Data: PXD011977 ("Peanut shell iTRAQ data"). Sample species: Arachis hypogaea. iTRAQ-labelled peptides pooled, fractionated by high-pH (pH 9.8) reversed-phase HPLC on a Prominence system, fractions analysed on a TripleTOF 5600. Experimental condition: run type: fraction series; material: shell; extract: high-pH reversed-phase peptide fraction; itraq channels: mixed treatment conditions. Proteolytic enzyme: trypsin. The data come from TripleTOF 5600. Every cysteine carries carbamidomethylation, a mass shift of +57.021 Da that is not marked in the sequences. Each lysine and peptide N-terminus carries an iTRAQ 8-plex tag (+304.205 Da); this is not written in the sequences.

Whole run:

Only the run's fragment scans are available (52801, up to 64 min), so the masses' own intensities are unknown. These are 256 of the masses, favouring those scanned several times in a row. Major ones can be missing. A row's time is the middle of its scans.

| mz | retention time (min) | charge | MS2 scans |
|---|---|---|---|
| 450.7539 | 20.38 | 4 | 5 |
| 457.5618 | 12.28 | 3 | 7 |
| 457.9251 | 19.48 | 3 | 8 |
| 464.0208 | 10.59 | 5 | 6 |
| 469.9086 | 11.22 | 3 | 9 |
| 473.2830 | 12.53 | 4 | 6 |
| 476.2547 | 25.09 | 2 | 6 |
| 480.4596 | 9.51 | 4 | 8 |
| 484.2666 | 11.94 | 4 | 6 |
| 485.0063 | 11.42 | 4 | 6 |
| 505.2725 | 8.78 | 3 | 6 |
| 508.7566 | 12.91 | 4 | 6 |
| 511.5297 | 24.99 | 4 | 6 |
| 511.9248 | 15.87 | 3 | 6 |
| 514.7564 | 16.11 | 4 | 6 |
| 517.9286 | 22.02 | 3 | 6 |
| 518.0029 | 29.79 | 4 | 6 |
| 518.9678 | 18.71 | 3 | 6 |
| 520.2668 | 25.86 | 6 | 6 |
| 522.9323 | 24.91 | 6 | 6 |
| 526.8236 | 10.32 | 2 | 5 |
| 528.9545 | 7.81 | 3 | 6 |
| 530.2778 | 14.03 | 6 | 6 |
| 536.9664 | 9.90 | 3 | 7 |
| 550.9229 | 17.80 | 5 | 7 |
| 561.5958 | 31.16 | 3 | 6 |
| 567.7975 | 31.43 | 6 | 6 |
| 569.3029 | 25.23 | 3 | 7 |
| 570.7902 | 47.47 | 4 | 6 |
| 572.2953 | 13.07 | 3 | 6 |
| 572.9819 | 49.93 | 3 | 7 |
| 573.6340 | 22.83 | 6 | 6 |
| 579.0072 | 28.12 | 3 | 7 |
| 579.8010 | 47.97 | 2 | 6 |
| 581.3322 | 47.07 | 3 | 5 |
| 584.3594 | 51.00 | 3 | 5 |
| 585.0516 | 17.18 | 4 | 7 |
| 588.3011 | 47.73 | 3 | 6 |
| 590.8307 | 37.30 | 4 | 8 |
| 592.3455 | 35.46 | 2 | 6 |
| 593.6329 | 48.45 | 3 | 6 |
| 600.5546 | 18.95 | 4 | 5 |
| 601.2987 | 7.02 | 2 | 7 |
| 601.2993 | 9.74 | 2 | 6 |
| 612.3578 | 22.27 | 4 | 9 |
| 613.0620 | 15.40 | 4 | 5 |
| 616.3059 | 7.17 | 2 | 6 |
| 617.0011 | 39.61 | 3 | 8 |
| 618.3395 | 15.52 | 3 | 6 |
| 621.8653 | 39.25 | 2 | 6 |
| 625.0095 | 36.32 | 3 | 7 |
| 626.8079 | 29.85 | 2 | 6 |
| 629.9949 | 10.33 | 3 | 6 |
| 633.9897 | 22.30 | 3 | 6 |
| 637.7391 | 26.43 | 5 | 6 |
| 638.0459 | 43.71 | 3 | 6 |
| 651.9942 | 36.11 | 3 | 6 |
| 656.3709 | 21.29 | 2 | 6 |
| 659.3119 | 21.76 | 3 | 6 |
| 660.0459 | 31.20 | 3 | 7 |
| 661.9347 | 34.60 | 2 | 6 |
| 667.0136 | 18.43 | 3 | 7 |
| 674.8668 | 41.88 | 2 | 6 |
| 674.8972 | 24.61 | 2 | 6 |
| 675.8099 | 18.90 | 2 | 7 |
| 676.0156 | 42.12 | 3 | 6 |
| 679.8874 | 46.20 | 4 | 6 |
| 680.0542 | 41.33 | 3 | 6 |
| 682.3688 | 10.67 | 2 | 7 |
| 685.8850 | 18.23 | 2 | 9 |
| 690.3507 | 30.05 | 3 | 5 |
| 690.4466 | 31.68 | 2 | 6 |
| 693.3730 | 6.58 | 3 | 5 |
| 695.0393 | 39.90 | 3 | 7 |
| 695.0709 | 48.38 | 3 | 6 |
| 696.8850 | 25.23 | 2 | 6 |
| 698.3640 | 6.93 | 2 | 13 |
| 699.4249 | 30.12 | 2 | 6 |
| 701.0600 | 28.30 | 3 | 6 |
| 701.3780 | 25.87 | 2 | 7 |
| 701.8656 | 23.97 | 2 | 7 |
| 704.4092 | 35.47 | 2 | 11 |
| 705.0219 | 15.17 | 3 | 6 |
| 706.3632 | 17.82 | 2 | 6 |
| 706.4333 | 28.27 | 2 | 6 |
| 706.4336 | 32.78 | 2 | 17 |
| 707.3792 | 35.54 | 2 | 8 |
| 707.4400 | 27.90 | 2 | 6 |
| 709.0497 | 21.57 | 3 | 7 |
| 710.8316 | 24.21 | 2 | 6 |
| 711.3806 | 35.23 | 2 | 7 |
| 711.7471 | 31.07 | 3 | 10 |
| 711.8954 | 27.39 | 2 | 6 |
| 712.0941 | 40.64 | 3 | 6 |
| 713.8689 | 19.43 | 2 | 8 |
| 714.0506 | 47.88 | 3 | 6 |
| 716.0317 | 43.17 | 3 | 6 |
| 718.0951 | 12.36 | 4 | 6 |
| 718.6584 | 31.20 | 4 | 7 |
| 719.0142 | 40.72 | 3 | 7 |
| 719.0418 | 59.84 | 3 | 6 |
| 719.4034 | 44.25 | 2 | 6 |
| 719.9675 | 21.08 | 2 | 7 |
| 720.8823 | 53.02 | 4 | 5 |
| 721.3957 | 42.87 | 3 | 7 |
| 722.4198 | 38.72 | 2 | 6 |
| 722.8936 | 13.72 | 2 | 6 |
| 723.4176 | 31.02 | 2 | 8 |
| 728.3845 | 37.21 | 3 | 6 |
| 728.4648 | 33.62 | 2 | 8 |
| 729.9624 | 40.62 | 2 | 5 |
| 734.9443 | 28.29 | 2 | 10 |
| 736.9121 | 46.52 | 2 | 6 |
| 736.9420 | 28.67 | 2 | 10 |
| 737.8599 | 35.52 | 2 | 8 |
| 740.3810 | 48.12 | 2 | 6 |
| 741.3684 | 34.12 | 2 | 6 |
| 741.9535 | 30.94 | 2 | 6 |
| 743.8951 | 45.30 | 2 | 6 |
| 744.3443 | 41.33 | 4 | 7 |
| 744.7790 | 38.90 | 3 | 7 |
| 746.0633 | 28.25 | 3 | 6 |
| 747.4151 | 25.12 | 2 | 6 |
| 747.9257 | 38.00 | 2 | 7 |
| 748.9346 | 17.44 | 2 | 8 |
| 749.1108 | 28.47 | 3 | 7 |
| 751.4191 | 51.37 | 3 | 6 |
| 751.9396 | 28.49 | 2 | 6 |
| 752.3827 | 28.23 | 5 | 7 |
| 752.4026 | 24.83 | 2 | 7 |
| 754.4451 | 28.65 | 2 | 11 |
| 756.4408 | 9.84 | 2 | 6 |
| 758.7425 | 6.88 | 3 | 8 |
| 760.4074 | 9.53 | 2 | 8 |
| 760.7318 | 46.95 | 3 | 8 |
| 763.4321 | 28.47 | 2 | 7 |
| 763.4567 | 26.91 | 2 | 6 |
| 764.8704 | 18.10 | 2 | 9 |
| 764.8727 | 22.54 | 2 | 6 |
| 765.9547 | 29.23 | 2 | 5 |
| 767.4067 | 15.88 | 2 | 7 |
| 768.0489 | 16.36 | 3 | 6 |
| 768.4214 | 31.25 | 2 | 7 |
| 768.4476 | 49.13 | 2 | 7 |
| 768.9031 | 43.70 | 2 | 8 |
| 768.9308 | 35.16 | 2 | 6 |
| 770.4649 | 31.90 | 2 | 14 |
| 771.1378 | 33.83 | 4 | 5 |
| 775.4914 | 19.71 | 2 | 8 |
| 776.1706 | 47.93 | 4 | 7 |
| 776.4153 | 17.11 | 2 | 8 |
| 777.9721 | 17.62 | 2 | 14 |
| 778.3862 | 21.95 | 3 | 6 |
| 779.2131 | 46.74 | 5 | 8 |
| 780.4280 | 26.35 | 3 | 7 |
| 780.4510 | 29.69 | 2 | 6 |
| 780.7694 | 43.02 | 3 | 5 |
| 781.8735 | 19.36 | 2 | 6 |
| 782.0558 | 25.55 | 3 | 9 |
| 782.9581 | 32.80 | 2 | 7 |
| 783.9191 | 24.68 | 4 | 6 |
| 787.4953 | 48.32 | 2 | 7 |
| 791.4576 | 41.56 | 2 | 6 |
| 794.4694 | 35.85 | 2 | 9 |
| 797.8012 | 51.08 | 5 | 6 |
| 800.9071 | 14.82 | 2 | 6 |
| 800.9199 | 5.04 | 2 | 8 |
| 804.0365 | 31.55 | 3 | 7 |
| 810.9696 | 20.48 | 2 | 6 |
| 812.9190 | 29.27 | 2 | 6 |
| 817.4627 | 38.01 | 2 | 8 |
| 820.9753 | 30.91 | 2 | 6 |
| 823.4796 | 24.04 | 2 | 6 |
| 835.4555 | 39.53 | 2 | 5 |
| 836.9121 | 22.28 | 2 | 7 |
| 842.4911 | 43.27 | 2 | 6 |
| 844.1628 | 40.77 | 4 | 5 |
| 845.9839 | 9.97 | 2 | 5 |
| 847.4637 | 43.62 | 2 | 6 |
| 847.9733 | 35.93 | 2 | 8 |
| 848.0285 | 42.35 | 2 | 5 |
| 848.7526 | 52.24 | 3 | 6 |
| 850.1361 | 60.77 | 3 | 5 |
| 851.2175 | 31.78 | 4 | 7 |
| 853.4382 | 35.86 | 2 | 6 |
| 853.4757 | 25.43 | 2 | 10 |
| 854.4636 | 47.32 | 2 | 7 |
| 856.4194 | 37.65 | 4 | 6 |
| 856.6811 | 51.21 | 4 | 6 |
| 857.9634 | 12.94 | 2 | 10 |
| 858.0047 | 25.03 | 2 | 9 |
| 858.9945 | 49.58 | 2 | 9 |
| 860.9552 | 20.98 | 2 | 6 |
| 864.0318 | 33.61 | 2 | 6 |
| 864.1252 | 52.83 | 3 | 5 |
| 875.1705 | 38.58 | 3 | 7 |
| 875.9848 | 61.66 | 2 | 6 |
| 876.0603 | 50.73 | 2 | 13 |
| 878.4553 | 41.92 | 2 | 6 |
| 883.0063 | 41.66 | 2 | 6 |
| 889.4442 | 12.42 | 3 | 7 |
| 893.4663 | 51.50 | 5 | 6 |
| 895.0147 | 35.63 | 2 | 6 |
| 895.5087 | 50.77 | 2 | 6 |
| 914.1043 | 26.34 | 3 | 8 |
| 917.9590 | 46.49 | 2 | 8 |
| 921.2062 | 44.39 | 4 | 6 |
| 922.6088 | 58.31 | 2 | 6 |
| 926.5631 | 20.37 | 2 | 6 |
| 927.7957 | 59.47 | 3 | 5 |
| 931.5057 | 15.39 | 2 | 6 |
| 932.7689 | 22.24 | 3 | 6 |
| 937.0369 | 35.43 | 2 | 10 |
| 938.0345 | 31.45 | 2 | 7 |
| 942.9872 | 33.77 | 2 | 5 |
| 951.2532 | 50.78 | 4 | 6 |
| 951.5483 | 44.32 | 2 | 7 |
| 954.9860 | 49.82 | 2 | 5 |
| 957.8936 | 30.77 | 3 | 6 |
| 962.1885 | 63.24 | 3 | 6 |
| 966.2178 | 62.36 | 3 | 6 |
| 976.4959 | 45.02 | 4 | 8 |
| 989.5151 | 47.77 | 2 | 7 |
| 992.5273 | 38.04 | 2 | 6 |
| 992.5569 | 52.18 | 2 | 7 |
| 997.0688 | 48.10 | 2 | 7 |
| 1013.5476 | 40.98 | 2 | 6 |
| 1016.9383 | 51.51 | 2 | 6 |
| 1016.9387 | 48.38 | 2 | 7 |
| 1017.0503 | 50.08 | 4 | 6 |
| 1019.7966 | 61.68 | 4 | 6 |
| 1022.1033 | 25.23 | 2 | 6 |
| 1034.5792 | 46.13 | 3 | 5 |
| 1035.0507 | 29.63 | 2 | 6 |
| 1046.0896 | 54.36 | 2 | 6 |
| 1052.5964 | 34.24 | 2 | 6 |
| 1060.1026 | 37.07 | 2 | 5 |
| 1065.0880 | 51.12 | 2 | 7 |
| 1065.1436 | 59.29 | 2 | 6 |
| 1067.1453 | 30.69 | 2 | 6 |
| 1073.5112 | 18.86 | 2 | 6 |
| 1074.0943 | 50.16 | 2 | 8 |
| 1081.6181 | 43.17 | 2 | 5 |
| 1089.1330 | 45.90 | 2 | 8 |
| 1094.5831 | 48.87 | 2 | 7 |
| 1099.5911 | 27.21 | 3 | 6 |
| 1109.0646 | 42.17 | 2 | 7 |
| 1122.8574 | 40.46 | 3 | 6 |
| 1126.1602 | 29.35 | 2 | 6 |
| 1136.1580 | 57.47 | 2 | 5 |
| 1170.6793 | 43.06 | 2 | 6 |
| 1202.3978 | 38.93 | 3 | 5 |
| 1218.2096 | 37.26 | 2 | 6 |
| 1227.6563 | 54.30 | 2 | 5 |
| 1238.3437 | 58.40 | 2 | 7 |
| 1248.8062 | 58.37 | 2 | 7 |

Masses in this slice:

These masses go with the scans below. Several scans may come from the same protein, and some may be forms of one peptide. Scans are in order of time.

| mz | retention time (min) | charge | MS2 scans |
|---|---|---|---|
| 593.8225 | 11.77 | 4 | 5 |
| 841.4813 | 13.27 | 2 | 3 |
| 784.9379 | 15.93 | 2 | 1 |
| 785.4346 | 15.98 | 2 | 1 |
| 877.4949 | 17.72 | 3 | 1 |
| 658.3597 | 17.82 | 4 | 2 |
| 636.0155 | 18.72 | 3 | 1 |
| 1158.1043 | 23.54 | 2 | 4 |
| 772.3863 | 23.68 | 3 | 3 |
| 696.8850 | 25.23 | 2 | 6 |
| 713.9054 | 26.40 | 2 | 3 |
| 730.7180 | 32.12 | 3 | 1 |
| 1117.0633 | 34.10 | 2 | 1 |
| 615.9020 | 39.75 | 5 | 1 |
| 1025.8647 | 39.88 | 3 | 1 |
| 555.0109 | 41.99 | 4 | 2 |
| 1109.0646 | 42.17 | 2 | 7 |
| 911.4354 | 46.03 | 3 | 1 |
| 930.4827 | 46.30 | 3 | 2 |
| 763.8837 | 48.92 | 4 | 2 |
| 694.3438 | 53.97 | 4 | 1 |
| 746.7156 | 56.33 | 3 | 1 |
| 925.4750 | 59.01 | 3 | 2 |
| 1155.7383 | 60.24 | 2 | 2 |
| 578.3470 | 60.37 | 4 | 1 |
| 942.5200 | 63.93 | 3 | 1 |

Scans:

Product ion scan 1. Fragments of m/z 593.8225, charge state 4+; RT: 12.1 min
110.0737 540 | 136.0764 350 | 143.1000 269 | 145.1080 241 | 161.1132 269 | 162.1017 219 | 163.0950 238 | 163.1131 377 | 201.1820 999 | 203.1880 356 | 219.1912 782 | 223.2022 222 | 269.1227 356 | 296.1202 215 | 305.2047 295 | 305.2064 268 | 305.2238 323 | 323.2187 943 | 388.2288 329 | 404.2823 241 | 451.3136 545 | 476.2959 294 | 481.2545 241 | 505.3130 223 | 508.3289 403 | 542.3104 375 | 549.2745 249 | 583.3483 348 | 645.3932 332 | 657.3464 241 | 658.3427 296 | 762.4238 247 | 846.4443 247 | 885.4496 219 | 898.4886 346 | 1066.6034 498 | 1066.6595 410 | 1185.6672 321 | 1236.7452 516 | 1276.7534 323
Top hit: no peptide assigned

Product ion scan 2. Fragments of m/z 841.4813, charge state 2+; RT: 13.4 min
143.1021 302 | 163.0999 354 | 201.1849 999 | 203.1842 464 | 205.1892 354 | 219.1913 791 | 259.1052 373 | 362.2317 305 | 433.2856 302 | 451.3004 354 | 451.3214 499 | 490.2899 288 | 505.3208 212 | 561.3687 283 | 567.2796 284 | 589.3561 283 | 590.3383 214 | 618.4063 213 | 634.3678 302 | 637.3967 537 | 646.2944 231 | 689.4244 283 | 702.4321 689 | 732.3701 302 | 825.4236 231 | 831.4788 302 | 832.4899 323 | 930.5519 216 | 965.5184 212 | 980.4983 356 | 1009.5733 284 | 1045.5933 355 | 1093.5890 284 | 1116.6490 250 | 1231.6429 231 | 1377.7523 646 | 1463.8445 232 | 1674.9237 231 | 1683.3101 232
Top hit: GQVLEVDGEK
How sure: 99%
Source protein: Vacuolar proton pump subunit B (Ahy_A09g041904, A0A445BE58)
Assignments:
- 451.32: y1
- 980.50: y6
- 1093.59: y7
- 362.23: b1
- 490.29: b2
- 589.36: b3
- 702.43: b4
- 831.48: b5
- 930.55: b6
- 1045.59: b7
- 1231.64: b9
- 561.37: a3
- 832.49: precursor-18^2+

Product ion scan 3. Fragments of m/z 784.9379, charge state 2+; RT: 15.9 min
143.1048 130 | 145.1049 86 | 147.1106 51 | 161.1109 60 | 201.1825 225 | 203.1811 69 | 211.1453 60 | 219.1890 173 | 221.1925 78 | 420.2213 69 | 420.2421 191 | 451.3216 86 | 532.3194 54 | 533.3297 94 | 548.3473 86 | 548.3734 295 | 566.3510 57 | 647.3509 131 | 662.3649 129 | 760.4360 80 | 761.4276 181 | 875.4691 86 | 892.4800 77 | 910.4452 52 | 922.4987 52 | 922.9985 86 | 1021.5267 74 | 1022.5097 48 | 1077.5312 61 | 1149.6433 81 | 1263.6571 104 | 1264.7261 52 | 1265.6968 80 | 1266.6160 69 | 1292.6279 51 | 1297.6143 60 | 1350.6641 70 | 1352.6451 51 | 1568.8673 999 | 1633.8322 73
Top hit: DIEVMEPK
How sure: 99%
Source protein: 26S proteasome non-ATPase regulatory subunit 2 homolog (Ahy_A03g015199, A0A445E060)
Assignments:
- 451.32: y1
- 548.37: y2
- 1149.64: y7
- 420.24: b1
- 533.33: b2
- 662.36: b3
- 761.43: b4
- 892.48: b5
- 1021.53: b6

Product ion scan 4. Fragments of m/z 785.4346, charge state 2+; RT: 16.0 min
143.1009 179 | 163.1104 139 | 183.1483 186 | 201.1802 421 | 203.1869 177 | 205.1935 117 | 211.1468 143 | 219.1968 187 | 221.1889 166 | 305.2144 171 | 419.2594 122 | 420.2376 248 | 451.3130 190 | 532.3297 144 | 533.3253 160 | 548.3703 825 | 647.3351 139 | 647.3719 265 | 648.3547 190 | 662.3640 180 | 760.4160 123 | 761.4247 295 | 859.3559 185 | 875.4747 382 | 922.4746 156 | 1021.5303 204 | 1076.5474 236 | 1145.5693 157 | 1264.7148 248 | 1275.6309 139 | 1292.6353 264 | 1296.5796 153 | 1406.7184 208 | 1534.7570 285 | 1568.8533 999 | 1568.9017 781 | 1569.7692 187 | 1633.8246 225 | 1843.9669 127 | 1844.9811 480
Top hit: DIEVMEPK via the M+1 peak
How sure: 99%
Source protein: 26S proteasome non-ATPase regulatory subunit 2 homolog (Ahy_A03g015199, A0A445E060)
Assignments:
- 451.31: y1
- 548.37: y2
- 420.24: b1
- 533.33: b2
- 662.36: b3
- 761.42: b4
- 1021.53: b6
- 305.21: whole tag

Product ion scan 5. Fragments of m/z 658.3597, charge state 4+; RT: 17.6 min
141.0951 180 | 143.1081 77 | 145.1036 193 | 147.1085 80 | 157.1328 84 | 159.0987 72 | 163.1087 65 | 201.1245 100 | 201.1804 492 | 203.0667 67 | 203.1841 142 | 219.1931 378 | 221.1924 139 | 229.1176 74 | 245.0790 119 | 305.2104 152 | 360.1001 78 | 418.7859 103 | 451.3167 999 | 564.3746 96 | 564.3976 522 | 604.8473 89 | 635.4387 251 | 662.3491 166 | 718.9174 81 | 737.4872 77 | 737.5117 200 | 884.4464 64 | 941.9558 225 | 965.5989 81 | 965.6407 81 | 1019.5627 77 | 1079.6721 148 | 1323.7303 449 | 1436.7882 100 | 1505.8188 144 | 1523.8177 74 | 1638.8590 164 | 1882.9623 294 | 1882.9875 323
Top hit: KVENEDLSDEDLALK
How sure: 99%
Source protein: 26S proteasome non-ATPase regulatory subunit 2 homolog (Ahy_A03g015199, A0A445E060)
Assignments:
- 451.32: y1
- 564.40: y2
- 635.44: y3
- 737.51: b1
- 965.64: b3
- 1079.67: b4
- 604.85: b5^2+
- 1323.73: b6
- 718.92: b7^2+
- 1638.86: b9
- 1882.96: b11
- 1505.82: b8-18
- 201.12: int. LS
- 203.07: int. SD
- 229.12: int. VE
- 360.10: int. DED
- 305.21: whole tag

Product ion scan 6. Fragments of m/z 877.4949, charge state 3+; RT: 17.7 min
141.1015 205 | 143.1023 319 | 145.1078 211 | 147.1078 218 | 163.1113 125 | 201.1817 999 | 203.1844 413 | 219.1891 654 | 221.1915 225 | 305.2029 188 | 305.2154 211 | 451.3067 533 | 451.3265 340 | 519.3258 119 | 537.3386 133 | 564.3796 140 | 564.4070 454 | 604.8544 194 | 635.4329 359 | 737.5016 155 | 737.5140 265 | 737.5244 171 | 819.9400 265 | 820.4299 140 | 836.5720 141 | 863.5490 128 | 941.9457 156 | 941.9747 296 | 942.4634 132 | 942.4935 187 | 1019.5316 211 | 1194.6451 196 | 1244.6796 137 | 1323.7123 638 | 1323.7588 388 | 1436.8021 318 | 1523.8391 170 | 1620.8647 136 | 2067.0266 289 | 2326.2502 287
The same neutral mass as scan 5, at another charge and at about the same time. Shared peaks include scan 5's b1, b5^2+, b6, y1, y2 and y3.
Top hit: KVENEDLSDEDLALK
How sure: 99%
Source protein: 26S proteasome non-ATPase regulatory subunit 2 homolog (Ahy_A03g015199, A0A445E060)
Assignments:
- 451.33: y1
- 564.41: y2
- 635.43: y3
- 863.55: y5
- 1194.65: y8
- 737.51: b1
- 836.57: b2
- 604.85: b5^2+
- 1323.76: b6
- 1436.80: b7
- 1523.84: b8
- 819.94: b9^2+
- 941.97: b11^2+
- 1620.86: b9-18

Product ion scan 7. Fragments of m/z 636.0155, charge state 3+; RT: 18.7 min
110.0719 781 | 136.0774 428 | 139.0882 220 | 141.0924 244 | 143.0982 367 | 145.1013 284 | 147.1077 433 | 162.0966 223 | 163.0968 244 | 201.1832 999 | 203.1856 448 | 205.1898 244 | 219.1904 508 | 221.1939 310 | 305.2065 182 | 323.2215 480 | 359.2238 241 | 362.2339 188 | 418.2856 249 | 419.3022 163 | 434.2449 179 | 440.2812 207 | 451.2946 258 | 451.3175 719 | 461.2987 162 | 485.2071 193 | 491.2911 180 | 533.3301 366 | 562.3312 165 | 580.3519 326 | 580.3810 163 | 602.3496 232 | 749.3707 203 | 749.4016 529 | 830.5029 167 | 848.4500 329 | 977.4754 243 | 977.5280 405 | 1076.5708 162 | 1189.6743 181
Top hit: IDSEVEVLHEK
How sure: 99%
Source protein: peptidylprolyl isomerase (Ahy_A06g027817, A0A445CPW1)
Assignments:
- 451.32: y1
- 580.35: y2
- 830.50: y4
- 533.33: b2
- 749.40: b4
- 848.45: b5
- 977.53: b6
- 1076.57: b7
- 1189.67: b8
- 602.35: b3-18
- 110.07: H immonium

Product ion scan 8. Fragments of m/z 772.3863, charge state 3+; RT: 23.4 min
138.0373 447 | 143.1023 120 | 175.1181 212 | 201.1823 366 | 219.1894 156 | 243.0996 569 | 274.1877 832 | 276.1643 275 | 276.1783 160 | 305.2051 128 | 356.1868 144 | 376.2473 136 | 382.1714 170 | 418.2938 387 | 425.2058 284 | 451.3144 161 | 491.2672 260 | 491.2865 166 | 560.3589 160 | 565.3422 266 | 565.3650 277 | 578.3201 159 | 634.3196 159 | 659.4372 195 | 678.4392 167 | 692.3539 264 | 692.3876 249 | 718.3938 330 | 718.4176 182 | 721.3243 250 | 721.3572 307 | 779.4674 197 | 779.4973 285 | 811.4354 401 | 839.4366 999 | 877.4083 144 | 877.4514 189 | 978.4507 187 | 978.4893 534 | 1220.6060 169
Top hit: LCGGFPSNTVTGVSTSGDVR
How sure: 90%
Source protein: Peptidase A1 domain-containing protein (Ahy_A09g043452, A0A445BI98)
Assignments:
- 175.12: y1
- 274.19: y2
- 634.32: y6
- 721.36: y7
- 877.45: y9
- 978.49: y10
- 418.29: b1
- 578.32: b2
- 839.44: b5
- 1220.61: b9-18

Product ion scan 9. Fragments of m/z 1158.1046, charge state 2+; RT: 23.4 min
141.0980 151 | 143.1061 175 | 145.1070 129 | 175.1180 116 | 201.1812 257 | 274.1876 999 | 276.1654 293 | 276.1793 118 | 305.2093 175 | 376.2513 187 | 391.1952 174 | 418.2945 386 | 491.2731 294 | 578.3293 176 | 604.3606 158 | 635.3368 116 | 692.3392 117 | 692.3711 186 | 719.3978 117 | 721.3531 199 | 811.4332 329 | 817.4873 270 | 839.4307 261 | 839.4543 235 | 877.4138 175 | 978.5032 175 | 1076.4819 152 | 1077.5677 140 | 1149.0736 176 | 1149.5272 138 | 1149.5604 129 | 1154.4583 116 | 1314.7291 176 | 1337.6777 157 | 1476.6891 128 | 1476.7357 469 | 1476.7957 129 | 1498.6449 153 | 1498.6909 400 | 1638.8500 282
The same neutral mass as scan 8, in a different charge state and at about the same time. Shared peaks include that scan's b1, b2, b5, y1, y2, y7 and y10.
Top hit: LCGGFPSNTVTGVSTSGDVR
How sure: 99%
Source protein: Peptidase A1 domain-containing protein (Ahy_A09g043452, A0A445BI98)
Assignments:
- 175.12: y1
- 274.19: y2
- 721.35: y7
- 978.50: y10
- 1077.57: y11
- 1476.74: y15
- 418.29: b1
- 578.33: b2
- 635.34: b3
- 692.37: b4
- 839.43: b5
- 1337.68: b10
- 1149.07: precursor-18^2+
- 1149.56: precursor-17^2+

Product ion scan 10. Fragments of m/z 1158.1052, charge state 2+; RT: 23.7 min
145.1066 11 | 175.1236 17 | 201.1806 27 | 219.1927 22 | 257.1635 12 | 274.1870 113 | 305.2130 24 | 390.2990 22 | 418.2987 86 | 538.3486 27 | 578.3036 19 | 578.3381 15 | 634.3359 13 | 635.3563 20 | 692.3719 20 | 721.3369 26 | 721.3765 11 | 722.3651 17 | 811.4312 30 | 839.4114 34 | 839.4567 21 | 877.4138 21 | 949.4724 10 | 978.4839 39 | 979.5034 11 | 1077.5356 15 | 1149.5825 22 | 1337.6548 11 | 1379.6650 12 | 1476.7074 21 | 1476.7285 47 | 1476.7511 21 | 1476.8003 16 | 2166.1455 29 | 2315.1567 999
Same precursor as scan 9 and at about the same time. The peaks in common include that scan's b1, b2, b4, y2, y7, y10 and y15.
Top hit: LCGGFPSNTVTGVSTSGDVR
How sure: 99%
Source protein: Peptidase A1 domain-containing protein (Ahy_A09g043452, A0A445BI98)
Assignments:
- 274.19: y2
- 721.34: y7
- 978.48: y10
- 1077.54: y11
- 1379.67: y14
- 1476.73: y15
- 418.30: b1
- 578.34: b2
- 635.36: b3
- 692.37: b4
- 257.16: y2-17
- 390.30: a1
- 1149.58: precursor-17^2+
- 2315.16: precursor
- 305.21: whole tag

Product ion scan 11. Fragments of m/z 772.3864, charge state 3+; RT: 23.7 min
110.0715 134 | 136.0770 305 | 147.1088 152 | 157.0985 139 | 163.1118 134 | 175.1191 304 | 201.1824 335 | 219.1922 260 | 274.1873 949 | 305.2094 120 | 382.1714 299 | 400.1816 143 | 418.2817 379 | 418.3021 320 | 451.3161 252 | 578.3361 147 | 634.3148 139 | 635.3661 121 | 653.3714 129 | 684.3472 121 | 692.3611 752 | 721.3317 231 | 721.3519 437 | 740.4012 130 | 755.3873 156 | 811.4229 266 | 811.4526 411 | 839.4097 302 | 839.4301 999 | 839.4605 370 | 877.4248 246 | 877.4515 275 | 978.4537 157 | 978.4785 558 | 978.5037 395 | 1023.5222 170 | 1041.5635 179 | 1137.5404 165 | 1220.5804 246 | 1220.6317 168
Same precursor as scan 8 and at about the same time. Recurring here: scan 8's b1, b5, y1, y2, y6, y7 and y10.
Top hit: LCGGFPSNTVTGVSTSGDVR
How sure: 99%
Source protein: Peptidase A1 domain-containing protein (Ahy_A09g043452, A0A445BI98)
Assignments:
- 175.12: y1
- 274.19: y2
- 634.31: y6
- 721.35: y7
- 877.42: y9
- 978.48: y10
- 418.30: b1
- 578.34: b2
- 692.36: b4
- 839.43: b5
- 1023.52: b7
- 1220.58: b9-18
- 157.10: int. GV
- 400.18: int. PSNT

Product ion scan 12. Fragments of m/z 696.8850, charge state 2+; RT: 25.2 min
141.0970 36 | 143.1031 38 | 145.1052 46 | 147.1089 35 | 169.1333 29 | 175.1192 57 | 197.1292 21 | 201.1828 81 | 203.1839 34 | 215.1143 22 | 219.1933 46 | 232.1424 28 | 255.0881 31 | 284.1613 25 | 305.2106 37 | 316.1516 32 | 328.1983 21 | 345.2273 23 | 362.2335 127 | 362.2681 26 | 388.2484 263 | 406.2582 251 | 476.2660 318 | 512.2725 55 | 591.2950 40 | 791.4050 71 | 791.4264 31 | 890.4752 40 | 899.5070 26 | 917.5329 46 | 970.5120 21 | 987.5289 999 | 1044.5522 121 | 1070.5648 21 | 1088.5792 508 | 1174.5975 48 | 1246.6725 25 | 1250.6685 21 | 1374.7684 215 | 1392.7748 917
Top hit: TPVSLDMLGR
How sure: 99%
Source protein: Vacuolar proton pump subunit B (Ahy_A09g041904, A0A445BE58)
Assignments:
- 175.12: y1
- 232.14: y2
- 345.23: y3
- 476.27: y4
- 591.30: y5
- 791.41: y7
- 890.48: y8
- 987.53: y9
- 406.26: b1
- 917.53: b6
- 215.11: y2-17
- 328.20: y3-17
- 970.51: y9-17
- 899.51: b6-18
- 169.13: int. PV-28
- 197.13: int. PV
- 284.16: int. PVS
- 316.15: int. SLD
- 512.27: int. PVSLD
- 305.21: whole tag

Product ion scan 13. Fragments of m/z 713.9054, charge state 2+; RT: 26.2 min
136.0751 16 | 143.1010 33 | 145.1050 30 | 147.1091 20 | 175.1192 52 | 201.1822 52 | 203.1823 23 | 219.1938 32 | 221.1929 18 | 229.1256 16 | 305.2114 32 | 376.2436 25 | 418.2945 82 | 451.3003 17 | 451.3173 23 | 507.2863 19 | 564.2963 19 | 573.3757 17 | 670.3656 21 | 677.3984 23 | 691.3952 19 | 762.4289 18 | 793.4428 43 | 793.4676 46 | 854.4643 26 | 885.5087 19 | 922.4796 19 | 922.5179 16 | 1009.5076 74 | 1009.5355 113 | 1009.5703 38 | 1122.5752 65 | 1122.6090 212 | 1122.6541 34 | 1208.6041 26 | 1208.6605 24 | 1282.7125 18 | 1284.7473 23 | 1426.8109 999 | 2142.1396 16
Top hit: LSEGYLTLAR
How sure: 99%
Source protein: 26S proteasome non-ATPase regulatory subunit 2 homolog (Ahy_A03g015199, A0A445E060)
Assignments:
- 175.12: y1
- 573.38: y5
- 793.47: y7
- 1009.54: y9
- 418.29: b1
- 691.40: b4
- 854.46: b5
- 229.13: y2-17
- 136.08: Y immonium
- 305.21: whole tag

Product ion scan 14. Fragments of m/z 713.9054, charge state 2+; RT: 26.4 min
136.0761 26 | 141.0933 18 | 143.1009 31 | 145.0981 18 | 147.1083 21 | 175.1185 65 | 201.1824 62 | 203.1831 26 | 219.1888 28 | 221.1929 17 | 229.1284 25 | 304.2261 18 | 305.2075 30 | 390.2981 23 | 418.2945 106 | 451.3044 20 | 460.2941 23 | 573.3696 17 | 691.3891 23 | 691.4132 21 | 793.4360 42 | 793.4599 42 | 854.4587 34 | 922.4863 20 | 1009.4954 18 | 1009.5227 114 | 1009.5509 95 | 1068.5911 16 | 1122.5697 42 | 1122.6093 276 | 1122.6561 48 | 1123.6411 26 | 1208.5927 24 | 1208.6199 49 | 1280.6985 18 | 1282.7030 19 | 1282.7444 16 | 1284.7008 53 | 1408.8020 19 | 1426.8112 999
Same precursor as scan 13 and at about the same time. Shared peaks include that scan's b1, b4, b5, y1, y5, y7 and y9.
Top hit: LSEGYLTLAR
How sure: 99%
Source protein: 26S proteasome non-ATPase regulatory subunit 2 homolog (Ahy_A03g015199, A0A445E060)
Assignments:
- 175.12: y1
- 460.29: y4
- 573.37: y5
- 793.46: y7
- 922.49: y8
- 1009.52: y9
- 418.29: b1
- 691.39: b4
- 854.46: b5
- 1068.59: b7
- 229.13: y2-17
- 390.30: a1
- 1426.81: precursor
- 136.08: Y immonium

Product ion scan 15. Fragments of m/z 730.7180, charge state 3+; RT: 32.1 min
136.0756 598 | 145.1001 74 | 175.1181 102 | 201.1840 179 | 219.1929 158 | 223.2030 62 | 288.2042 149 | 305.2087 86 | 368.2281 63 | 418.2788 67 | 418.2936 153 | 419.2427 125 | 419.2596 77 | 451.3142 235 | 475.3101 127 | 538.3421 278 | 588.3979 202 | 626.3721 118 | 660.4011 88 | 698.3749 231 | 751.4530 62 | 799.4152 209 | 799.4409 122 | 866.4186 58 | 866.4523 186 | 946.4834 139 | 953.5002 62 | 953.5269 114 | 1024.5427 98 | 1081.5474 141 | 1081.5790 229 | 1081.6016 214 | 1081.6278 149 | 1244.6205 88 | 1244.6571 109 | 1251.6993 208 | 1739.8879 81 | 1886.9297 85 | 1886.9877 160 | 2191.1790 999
Top hit: LGIYSDAGYFTCSK
How sure: 99%
Source protein: Alpha-galactosidase (Ahy_A10g050066, A0A445B8K1)
Assignments:
- 451.31: y1
- 538.34: y2
- 698.37: y3
- 799.44: y4
- 946.48: y5
- 418.29: b1
- 475.31: b2
- 588.40: b3
- 751.45: b4
- 953.53: b6
- 1024.54: b7
- 1081.58: b8
- 1244.66: b9
- 136.08: Y immonium
- 305.21: whole tag

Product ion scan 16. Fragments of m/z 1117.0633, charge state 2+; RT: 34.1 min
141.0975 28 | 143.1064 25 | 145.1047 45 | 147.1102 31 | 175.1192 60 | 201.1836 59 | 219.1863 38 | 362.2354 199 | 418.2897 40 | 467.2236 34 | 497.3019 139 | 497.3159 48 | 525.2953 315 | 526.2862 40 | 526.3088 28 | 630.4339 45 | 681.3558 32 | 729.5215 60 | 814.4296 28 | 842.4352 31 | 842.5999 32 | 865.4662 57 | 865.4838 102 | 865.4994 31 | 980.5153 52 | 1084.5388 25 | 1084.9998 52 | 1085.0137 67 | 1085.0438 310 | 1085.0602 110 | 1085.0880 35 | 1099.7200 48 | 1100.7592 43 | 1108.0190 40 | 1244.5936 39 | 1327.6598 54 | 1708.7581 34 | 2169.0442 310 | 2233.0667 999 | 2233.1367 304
Top hit: GYPGYM(ox)YTDLATIYER
How sure: 99%
Source protein: Vacuolar proton pump subunit B (Ahy_A09g041904, A0A445BE58)
Assignments:
- 175.12: y1
- 467.22: y3
- 681.36: y5
- 865.48: y7
- 980.52: y8
- 1244.59: y10
- 1708.76: y14
- 362.24: b1
- 525.30: b2
- 842.44: b5
- 1327.66: y11-64
- 497.30: a2
- 1085.04: precursor-64^2+
- 1108.02: precursor-18^2+
- 2233.07: precursor

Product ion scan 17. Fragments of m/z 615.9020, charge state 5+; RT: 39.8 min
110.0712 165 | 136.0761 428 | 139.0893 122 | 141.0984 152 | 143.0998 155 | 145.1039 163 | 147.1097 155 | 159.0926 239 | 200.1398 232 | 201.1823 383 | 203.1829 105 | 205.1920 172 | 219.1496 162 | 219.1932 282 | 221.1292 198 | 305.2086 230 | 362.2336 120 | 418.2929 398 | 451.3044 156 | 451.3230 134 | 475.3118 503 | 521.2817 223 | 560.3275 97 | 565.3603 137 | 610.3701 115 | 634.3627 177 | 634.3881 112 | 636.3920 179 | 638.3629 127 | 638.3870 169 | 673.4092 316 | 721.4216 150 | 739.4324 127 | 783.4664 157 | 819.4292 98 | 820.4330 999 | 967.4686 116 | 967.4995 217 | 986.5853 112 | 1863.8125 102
Top hit: LGYTFVNIDDCWAELHRDDK
How sure: 90%
Source protein: Alpha-galactosidase (Ahy_A10g050066, A0A445B8K1)
Assignments:
- 451.32: y1
- 418.29: b1
- 475.31: b2
- 638.39: b3
- 739.43: b4
- 820.43: y4-17
- 721.42: b4-18
- 110.07: H immonium
- 136.08: Y immonium
- 159.09: W immonium

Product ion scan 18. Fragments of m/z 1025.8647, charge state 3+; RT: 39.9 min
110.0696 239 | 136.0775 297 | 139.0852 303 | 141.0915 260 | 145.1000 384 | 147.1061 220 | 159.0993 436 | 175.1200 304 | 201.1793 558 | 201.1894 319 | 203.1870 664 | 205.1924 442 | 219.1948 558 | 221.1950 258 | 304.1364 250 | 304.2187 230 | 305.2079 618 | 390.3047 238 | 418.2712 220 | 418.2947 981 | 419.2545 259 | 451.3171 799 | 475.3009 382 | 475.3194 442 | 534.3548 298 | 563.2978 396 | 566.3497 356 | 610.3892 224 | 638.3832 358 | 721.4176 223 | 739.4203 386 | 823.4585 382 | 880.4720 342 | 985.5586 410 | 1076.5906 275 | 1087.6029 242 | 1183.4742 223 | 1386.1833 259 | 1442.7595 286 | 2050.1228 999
Same neutral mass as scan 17, in a different charge state and at about the same time. Recurring here: scan 17's b1, b2, b3, b4 and y1.
Top hit: LGYTFVNIDDCWAELHRDDK
How sure: 90%
Source protein: Alpha-galactosidase (Ahy_A10g050066, A0A445B8K1)
Assignments:
- 451.32: y1
- 566.35: y2
- 1087.60: y6
- 418.29: b1
- 475.32: b2
- 638.38: b3
- 739.42: b4
- 985.56: b6
- 1442.76: b10
- 721.42: b4-18
- 390.30: a1
- 610.39: a3
- 110.07: H immonium
- 136.08: Y immonium

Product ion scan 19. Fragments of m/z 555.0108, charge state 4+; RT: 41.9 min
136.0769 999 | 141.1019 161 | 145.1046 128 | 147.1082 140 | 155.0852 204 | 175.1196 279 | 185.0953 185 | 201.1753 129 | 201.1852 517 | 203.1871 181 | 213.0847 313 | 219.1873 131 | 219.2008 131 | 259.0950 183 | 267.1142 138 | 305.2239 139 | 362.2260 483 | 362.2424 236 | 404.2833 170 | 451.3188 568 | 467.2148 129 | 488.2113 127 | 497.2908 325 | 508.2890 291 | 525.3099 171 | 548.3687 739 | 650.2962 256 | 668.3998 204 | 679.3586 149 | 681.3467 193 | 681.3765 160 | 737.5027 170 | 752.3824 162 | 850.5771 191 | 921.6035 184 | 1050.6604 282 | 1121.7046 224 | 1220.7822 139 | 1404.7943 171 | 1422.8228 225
Top hit: GYPGYMYTDLATIYER
How sure: 90%
Source protein: Vacuolar proton pump subunit B (Ahy_A09g041904, A0A445BE58)
Assignments:
- 175.12: y1
- 681.35: y5
- 752.38: y6
- 679.36: b4
- 136.08: Y immonium

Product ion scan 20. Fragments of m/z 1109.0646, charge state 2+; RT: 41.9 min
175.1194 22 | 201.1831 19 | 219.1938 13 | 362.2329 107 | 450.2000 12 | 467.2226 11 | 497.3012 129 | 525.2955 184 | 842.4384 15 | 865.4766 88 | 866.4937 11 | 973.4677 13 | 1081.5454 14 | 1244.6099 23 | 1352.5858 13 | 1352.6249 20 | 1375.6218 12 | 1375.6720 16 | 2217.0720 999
Against scan 16, this peptide measures about 16.00 Da lighter. Recurring here: that scan's b1, b2, b5, y1, y3, y7 and y10.
Top hit: GYPGYMYTDLATIYER
How sure: 99%
Source protein: Vacuolar proton pump subunit B (Ahy_A09g041904, A0A445BE58)
Assignments:
- 175.12: y1
- 467.22: y3
- 865.48: y7
- 1081.55: y9
- 1244.61: y10
- 1375.67: y11
- 362.23: b1
- 525.30: b2
- 842.44: b5
- 973.47: b6
- 1352.62: b9
- 450.20: y3-17
- 497.30: a2
- 2217.07: precursor

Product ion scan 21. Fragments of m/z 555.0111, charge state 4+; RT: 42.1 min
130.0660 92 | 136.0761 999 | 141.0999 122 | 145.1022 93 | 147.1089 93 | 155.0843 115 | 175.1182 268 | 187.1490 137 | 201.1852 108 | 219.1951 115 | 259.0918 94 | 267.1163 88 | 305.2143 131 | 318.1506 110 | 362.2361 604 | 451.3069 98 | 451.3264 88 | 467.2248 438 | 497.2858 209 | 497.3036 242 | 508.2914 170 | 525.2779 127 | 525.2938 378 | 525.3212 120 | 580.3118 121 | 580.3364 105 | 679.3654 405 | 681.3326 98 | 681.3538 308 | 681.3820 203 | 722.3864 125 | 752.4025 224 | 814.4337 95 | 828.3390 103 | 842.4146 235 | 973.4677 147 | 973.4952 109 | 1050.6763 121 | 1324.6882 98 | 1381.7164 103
Same precursor as scan 19 and at about the same time. Recurring here: scan 19's b4, y1 and y5.
Top hit: GYPGYMYTDLATIYER
How sure: 99%
Source protein: Vacuolar proton pump subunit B (Ahy_A09g041904, A0A445BE58)
Assignments:
- 175.12: y1
- 467.22: y3
- 580.31: y4
- 681.35: y5
- 752.40: y6
- 362.24: b1
- 525.29: b2
- 679.37: b4
- 973.47: b6
- 497.30: a2
- 136.08: Y immonium

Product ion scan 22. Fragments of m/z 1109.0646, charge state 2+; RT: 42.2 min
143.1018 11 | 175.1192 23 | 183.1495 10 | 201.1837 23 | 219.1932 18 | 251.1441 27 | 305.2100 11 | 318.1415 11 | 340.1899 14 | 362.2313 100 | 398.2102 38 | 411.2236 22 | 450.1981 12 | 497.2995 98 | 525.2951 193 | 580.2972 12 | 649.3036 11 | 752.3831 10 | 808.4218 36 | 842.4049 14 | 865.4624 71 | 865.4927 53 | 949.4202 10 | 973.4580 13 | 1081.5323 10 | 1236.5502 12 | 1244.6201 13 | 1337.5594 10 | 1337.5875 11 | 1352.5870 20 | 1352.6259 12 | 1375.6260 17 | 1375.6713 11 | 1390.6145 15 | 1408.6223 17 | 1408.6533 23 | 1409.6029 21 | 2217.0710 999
Same precursor as scan 20 and at about the same time. Shared peaks include that scan's b2, b6, b9, y1, y7, y9, y10 and y11.
Top hit: GYPGYMYTDLATIYER
How sure: 99%
Source protein: Vacuolar proton pump subunit B (Ahy_A09g041904, A0A445BE58)
Assignments:
- 175.12: y1
- 752.38: y6
- 865.49: y7
- 1081.53: y9
- 1244.62: y10
- 1375.67: y11
- 362.23: b1
- 525.30: b2
- 973.46: b6
- 1352.63: b9
- 450.20: y3-17
- 497.30: a2
- 2217.07: precursor
- 318.14: int. YPG
- 305.21: whole tag

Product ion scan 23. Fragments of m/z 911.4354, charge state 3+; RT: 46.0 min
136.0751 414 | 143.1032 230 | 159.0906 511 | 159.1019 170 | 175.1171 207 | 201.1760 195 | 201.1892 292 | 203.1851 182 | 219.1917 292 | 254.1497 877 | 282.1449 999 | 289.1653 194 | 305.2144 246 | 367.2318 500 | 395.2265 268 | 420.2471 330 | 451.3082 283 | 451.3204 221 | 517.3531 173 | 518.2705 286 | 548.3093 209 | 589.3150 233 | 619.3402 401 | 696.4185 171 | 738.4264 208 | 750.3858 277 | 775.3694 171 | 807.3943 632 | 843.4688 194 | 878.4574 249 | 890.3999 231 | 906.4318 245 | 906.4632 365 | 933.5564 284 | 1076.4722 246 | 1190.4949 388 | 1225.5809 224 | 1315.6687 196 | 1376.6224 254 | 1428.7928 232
Top hit: DQAMGVYSSIWNADDWATQGGR
How sure: 99%
Source protein: xyloglucan:xyloglucosyl transferase (Ahy_A08g039680, A0A445BX79)
Assignments:
- 175.12: y1
- 289.17: y3
- 518.27: y5
- 589.32: y6
- 775.37: y7
- 890.40: y8
- 1076.47: y10
- 1190.49: y11
- 1376.62: y12
- 420.25: b1
- 619.34: b3
- 750.39: b4
- 807.39: b5
- 906.46: b6
- 1225.58: b9-18
- 136.08: Y immonium
- 159.09: W immonium
- 305.21: whole tag

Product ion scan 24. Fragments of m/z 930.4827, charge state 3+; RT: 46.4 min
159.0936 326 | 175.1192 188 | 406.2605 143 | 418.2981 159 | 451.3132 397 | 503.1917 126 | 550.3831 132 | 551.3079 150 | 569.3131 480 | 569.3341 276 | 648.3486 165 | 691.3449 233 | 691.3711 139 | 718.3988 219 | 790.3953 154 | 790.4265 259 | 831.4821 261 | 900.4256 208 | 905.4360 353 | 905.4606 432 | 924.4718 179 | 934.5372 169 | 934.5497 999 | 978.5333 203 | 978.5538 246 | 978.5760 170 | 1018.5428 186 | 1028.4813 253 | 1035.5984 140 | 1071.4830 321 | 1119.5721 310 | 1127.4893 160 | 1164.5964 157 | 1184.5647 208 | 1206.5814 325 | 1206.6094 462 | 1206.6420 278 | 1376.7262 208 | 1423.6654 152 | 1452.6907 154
Top hit: TYPEEM(ox)IQTGISTIDVMNSIAR
How sure: 99%
Source protein: Vacuolar proton pump subunit B (Ahy_A09g041904, A0A445BE58)
Assignments:
- 175.12: y1
- 691.34: y6
- 790.43: y7
- 905.46: y8
- 1018.54: y9
- 1119.57: y10
- 1206.61: y11
- 1376.73: y13
- 406.26: b1
- 569.33: b2
- 924.47: b5
- 1071.48: b6
- 1184.56: b7
- 551.31: b2-18
- 1452.69: b10-18

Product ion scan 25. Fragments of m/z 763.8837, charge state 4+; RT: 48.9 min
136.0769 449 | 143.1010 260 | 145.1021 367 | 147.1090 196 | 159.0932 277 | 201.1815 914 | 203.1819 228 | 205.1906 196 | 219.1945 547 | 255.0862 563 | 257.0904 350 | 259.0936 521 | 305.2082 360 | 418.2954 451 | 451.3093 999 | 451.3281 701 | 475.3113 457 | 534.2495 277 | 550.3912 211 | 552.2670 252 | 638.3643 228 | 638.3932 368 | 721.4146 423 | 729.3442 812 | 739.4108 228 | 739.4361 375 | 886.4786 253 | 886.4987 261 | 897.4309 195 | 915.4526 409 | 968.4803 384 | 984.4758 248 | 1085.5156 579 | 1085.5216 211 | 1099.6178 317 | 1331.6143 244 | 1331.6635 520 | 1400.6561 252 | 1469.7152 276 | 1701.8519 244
Top hit: LGYTFVNIDDCWAELNRDDK
How sure: 90%
Source protein: a variant or close relative of Alpha-galactosidase (Ahy_A10g050066, A0A445B8K1)
Assignments:
- 451.31: y1
- 418.30: b1
- 475.31: b2
- 638.39: b3
- 739.44: b4
- 886.50: b5
- 1099.62: b7
- 968.48: y13-18^2+
- 721.41: b4-18
- 136.08: Y immonium
- 159.09: W immonium

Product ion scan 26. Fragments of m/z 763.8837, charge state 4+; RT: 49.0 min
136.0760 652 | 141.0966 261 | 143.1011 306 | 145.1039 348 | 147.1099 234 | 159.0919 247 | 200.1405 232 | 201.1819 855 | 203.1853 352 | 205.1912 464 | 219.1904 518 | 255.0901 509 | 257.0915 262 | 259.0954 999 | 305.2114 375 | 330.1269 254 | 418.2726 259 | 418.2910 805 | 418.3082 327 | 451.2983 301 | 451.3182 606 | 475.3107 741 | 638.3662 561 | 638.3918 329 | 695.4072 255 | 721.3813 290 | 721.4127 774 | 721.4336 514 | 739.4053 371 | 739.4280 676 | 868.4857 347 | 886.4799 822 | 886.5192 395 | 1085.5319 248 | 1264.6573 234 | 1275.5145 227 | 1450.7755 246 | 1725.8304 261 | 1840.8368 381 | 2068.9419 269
Same precursor as scan 25 and at about the same time. The peaks in common include that scan's b1, b2, b3, b4, b5 and y1.
Top hit: LGYTFVNIDDCWAELNRDDK
How sure: 99%
Source protein: a variant or close relative of Alpha-galactosidase (Ahy_A10g050066, A0A445B8K1)
Assignments:
- 451.32: y1
- 1264.66: y8
- 1450.78: y9
- 1725.83: y11
- 1840.84: y12
- 418.29: b1
- 475.31: b2
- 638.39: b3
- 739.43: b4
- 886.48: b5
- 721.41: b4-18
- 868.49: b5-18
- 136.08: Y immonium
- 159.09: W immonium
- 305.21: whole tag

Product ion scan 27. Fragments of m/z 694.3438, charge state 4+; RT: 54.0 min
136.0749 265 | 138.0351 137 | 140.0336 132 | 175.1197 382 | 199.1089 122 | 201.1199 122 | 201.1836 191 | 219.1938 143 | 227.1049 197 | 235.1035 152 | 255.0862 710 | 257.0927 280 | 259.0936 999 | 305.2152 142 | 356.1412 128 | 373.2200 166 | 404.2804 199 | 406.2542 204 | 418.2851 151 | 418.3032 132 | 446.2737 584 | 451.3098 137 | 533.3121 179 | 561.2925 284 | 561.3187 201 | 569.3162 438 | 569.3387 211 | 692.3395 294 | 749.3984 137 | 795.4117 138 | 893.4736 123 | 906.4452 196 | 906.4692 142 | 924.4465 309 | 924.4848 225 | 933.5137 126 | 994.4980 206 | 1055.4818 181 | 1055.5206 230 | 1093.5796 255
Top hit: TYPEEMIQTGISTIDVMN(deam)SIAR
How sure: 90%
Source protein: Vacuolar proton pump subunit B (Ahy_A09g041904, A0A445BE58)
Assignments:
- 175.12: y1
- 446.27: y4
- 561.29: y5
- 692.34: y6
- 906.45: y8
- 406.25: b1
- 569.32: b2
- 795.41: b4
- 924.45: b5
- 1055.52: b6
- 356.14: int. PEE
- 136.07: Y immonium

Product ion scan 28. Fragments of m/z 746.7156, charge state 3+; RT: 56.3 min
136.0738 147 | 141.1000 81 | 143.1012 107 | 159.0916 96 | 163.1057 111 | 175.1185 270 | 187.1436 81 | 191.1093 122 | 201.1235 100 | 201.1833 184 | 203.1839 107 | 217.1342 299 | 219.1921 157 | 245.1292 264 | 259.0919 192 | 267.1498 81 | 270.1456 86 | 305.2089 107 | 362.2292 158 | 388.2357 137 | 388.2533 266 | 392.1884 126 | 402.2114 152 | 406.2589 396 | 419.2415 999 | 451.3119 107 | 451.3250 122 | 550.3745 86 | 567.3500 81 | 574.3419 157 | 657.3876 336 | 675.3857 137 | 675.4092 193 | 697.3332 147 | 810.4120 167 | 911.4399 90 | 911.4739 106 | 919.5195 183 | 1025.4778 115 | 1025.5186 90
Top hit: TPATPFFFNTLYDPFR
How sure: 99%
Source protein: UDP-arabinopyranose mutase (Ahy_A04g018072, A0A445DCU5)
Assignments:
- 175.12: y1
- 419.24: y3
- 697.33: y5
- 810.41: y6
- 911.47: y7
- 1025.52: y8
- 406.26: b1
- 574.34: b3
- 675.41: b4
- 919.52: b6
- 402.21: y3-17
- 657.39: b4-18
- 217.13: int. PF-28
- 245.13: int. PF
- 270.15: int. PAT
- 136.07: Y immonium

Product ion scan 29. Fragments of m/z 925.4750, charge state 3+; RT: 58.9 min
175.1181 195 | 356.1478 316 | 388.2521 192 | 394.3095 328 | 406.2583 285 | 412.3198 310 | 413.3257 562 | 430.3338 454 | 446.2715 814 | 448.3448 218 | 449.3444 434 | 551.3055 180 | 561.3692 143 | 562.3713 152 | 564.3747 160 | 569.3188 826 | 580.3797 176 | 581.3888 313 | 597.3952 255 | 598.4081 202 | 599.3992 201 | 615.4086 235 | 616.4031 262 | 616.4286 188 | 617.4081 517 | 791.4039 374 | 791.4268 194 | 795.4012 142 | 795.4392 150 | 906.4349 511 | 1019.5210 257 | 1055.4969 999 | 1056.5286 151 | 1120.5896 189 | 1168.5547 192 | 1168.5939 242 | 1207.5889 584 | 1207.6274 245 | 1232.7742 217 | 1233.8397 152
Same neutral mass as scan 27, at another charge, but 5 min later. The peaks in common include scan 27's b1, b2, b6, y1, y4 and y8.
Top hit: TYPEEMIQTGISTIDVMN(deam)SIAR
How sure: 90%
Source protein: Vacuolar proton pump subunit B (Ahy_A09g041904, A0A445BE58)
Assignments:
- 175.12: y1
- 446.27: y4
- 791.40: y7
- 906.43: y8
- 1019.52: y9
- 1207.59: y11
- 406.26: b1
- 569.32: b2
- 1055.50: b6
- 1168.59: b7
- 795.40: y15-17^2+
- 551.31: b2-18

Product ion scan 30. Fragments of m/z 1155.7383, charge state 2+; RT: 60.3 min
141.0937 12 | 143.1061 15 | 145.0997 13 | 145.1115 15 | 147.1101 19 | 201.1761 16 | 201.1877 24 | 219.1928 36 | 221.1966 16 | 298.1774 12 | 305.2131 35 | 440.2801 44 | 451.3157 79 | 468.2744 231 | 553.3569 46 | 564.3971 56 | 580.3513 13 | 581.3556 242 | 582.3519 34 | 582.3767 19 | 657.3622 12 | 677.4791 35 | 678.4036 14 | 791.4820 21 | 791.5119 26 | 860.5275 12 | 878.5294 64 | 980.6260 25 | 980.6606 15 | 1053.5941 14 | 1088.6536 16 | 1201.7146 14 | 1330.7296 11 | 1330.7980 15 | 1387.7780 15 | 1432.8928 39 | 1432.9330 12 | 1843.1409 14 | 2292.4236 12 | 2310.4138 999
Top hit: YLPLSPILEGFVILK
How sure: 99%
Source protein: 26S proteasome non-ATPase regulatory subunit 2 homolog (Ahy_A03g015199, A0A445E060)
Assignments:
- 451.32: y1
- 564.40: y2
- 677.48: y3
- 980.63: y6
- 1432.89: y10
- 1843.14: y14
- 468.27: b1
- 581.36: b2
- 678.40: b3
- 791.48: b4
- 878.53: b5
- 1088.65: b7
- 1330.80: b9
- 1387.78: b10
- 860.53: b5-18
- 440.28: a1
- 553.36: a2
- 2310.41: precursor

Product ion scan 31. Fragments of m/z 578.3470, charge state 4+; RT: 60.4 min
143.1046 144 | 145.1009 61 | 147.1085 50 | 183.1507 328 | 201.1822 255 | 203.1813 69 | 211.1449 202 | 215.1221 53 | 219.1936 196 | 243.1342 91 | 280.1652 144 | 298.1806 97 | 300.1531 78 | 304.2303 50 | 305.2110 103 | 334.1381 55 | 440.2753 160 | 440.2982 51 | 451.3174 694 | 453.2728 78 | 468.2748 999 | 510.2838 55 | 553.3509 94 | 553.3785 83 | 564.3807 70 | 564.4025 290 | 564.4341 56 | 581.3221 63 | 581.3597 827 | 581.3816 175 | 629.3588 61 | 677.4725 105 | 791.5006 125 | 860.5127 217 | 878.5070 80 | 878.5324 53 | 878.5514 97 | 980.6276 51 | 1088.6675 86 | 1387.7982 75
The same neutral mass as scan 30, at another charge and at about the same time. The peaks in common include that scan's b1, b2, b4, b5, b7, b10, y1 and y2.
Top hit: YLPLSPILEGFVILK
How sure: 99%
Source protein: 26S proteasome non-ATPase regulatory subunit 2 homolog (Ahy_A03g015199, A0A445E060)
Assignments:
- 451.32: y1
- 564.40: y2
- 468.27: b1
- 581.36: b2
- 791.50: b4
- 878.53: b5
- 1088.67: b7
- 1387.80: b10
- 860.51: b5-18
- 440.28: a1
- 183.15: int. LP-28
- 211.14: int. LP
- 243.13: int. LE
- 300.15: int. LEG
- 334.14: int. EGF
- 453.27: int. PILE
- 305.21: whole tag

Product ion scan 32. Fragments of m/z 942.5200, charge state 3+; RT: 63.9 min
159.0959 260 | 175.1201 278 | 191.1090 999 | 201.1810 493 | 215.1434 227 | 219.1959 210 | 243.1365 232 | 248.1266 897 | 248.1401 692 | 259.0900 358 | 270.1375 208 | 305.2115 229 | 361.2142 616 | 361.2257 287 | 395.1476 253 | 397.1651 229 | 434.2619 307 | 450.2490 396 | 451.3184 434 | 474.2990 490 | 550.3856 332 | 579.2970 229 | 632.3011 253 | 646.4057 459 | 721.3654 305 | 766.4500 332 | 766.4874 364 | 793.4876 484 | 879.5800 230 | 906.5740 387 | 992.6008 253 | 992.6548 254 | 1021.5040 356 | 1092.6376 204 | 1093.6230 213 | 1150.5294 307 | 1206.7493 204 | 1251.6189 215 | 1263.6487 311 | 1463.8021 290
Top hit: EVLFLGELEEVLEATQAAEFQR
How sure: 99%
Source protein: Serine/threonine protein phosphatase 2A regulatory subunit (Ahy_A06g028442, A0A445CR03)
Assignments:
- 175.12: y1
- 450.25: y3
- 579.30: y4
- 721.37: y6
- 1021.50: y9
- 1150.53: y10
- 1263.65: y11
- 434.26: b1
- 646.41: b3
- 793.49: b4
- 906.57: b5
- 1092.64: b7
- 1463.80: b10

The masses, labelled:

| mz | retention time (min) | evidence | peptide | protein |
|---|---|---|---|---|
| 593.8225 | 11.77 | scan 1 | unknown | - |
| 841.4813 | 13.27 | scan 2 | GQVLEVDGEK | Vacuolar proton pump subunit B (A0A445BE58) |
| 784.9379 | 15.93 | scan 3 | DIEVMEPK | 26S proteasome non-ATPase regulatory subunit 2 homolog (A0A445E060) |
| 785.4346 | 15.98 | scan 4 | DIEVMEPK via the M+1 peak | 26S proteasome non-ATPase regulatory subunit 2 homolog (A0A445E060) |
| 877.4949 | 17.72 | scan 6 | KVENEDLSDEDLALK | 26S proteasome non-ATPase regulatory subunit 2 homolog (A0A445E060) |
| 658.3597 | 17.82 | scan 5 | KVENEDLSDEDLALK | 26S proteasome non-ATPase regulatory subunit 2 homolog (A0A445E060) |
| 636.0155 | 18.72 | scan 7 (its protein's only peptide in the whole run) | IDSEVEVLHEK | peptidylprolyl isomerase (A0A445CPW1) (rests on one peptide) |
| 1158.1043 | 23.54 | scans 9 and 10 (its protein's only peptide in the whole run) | LCGGFPSNTVTGVSTSGDVR | Peptidase A1 domain-containing protein (A0A445BI98) (rests on one peptide) |
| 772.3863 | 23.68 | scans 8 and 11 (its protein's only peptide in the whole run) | LCGGFPSNTVTGVSTSGDVR | Peptidase A1 domain-containing protein (A0A445BI98) (rests on one peptide) |
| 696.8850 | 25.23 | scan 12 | TPVSLDMLGR | Vacuolar proton pump subunit B (A0A445BE58) |
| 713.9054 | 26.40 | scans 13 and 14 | LSEGYLTLAR | 26S proteasome non-ATPase regulatory subunit 2 homolog (A0A445E060) |
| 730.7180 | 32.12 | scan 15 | LGIYSDAGYFTCSK | Alpha-galactosidase (A0A445B8K1) |
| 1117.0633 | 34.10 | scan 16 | GYPGYM(ox)YTDLATIYER | Vacuolar proton pump subunit B (A0A445BE58) |
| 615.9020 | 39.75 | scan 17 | LGYTFVNIDDCWAELHRDDK | Alpha-galactosidase (A0A445B8K1) |
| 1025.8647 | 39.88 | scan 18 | LGYTFVNIDDCWAELHRDDK | Alpha-galactosidase (A0A445B8K1) |
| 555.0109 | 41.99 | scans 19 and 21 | GYPGYMYTDLATIYER | Vacuolar proton pump subunit B (A0A445BE58) |
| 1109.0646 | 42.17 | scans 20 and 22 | GYPGYMYTDLATIYER | Vacuolar proton pump subunit B (A0A445BE58) |
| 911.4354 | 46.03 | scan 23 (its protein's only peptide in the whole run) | DQAMGVYSSIWNADDWATQGGR | xyloglucan:xyloglucosyl transferase (A0A445BX79) (rests on one peptide) |
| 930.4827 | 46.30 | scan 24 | TYPEEM(ox)IQTGISTIDVMNSIAR | Vacuolar proton pump subunit B (A0A445BE58) |
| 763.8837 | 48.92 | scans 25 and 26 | LGYTFVNIDDCWAELNRDDK | a variant or close relative of Alpha-galactosidase (A0A445B8K1) |
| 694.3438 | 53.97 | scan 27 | TYPEEMIQTGISTIDVMN(deam)SIAR | Vacuolar proton pump subunit B (A0A445BE58) |
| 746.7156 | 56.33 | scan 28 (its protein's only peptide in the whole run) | TPATPFFFNTLYDPFR | UDP-arabinopyranose mutase (A0A445DCU5) (rests on one peptide) |
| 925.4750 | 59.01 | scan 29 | TYPEEMIQTGISTIDVMN(deam)SIAR | Vacuolar proton pump subunit B (A0A445BE58) |
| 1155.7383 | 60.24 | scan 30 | YLPLSPILEGFVILK | 26S proteasome non-ATPase regulatory subunit 2 homolog (A0A445E060) |
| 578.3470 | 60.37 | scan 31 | YLPLSPILEGFVILK | 26S proteasome non-ATPase regulatory subunit 2 homolog (A0A445E060) |
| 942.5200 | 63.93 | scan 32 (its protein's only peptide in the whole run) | EVLFLGELEEVLEATQAAEFQR | Serine/threonine protein phosphatase 2A regulatory subunit (A0A445CR03) (rests on one peptide) |

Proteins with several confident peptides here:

- Scans 2, 12, 16, 19, 20, 21, 22, 24, 27 and 29: 4 peptides of Vacuolar proton pump subunit B (Ahy_A09g041904, A0A445BE58). These scans cover residues 57-66, 94-103, 137-158 and 316-331 of its 557 residues.
- Scans 3, 4, 5, 6, 13, 14, 30 and 31: 4 peptides of 26S proteasome non-ATPase regulatory subunit 2 homolog (Ahy_A03g015199, A0A445E060). These scans cover residues 30-44, 322-339 and 867-881 of its 889 residues.
- Scans 15, 17, 18, 25 and 26: 3 peptides of Alpha-galactosidase (Ahy_A10g050066, A0A445B8K1) or of its close relatives.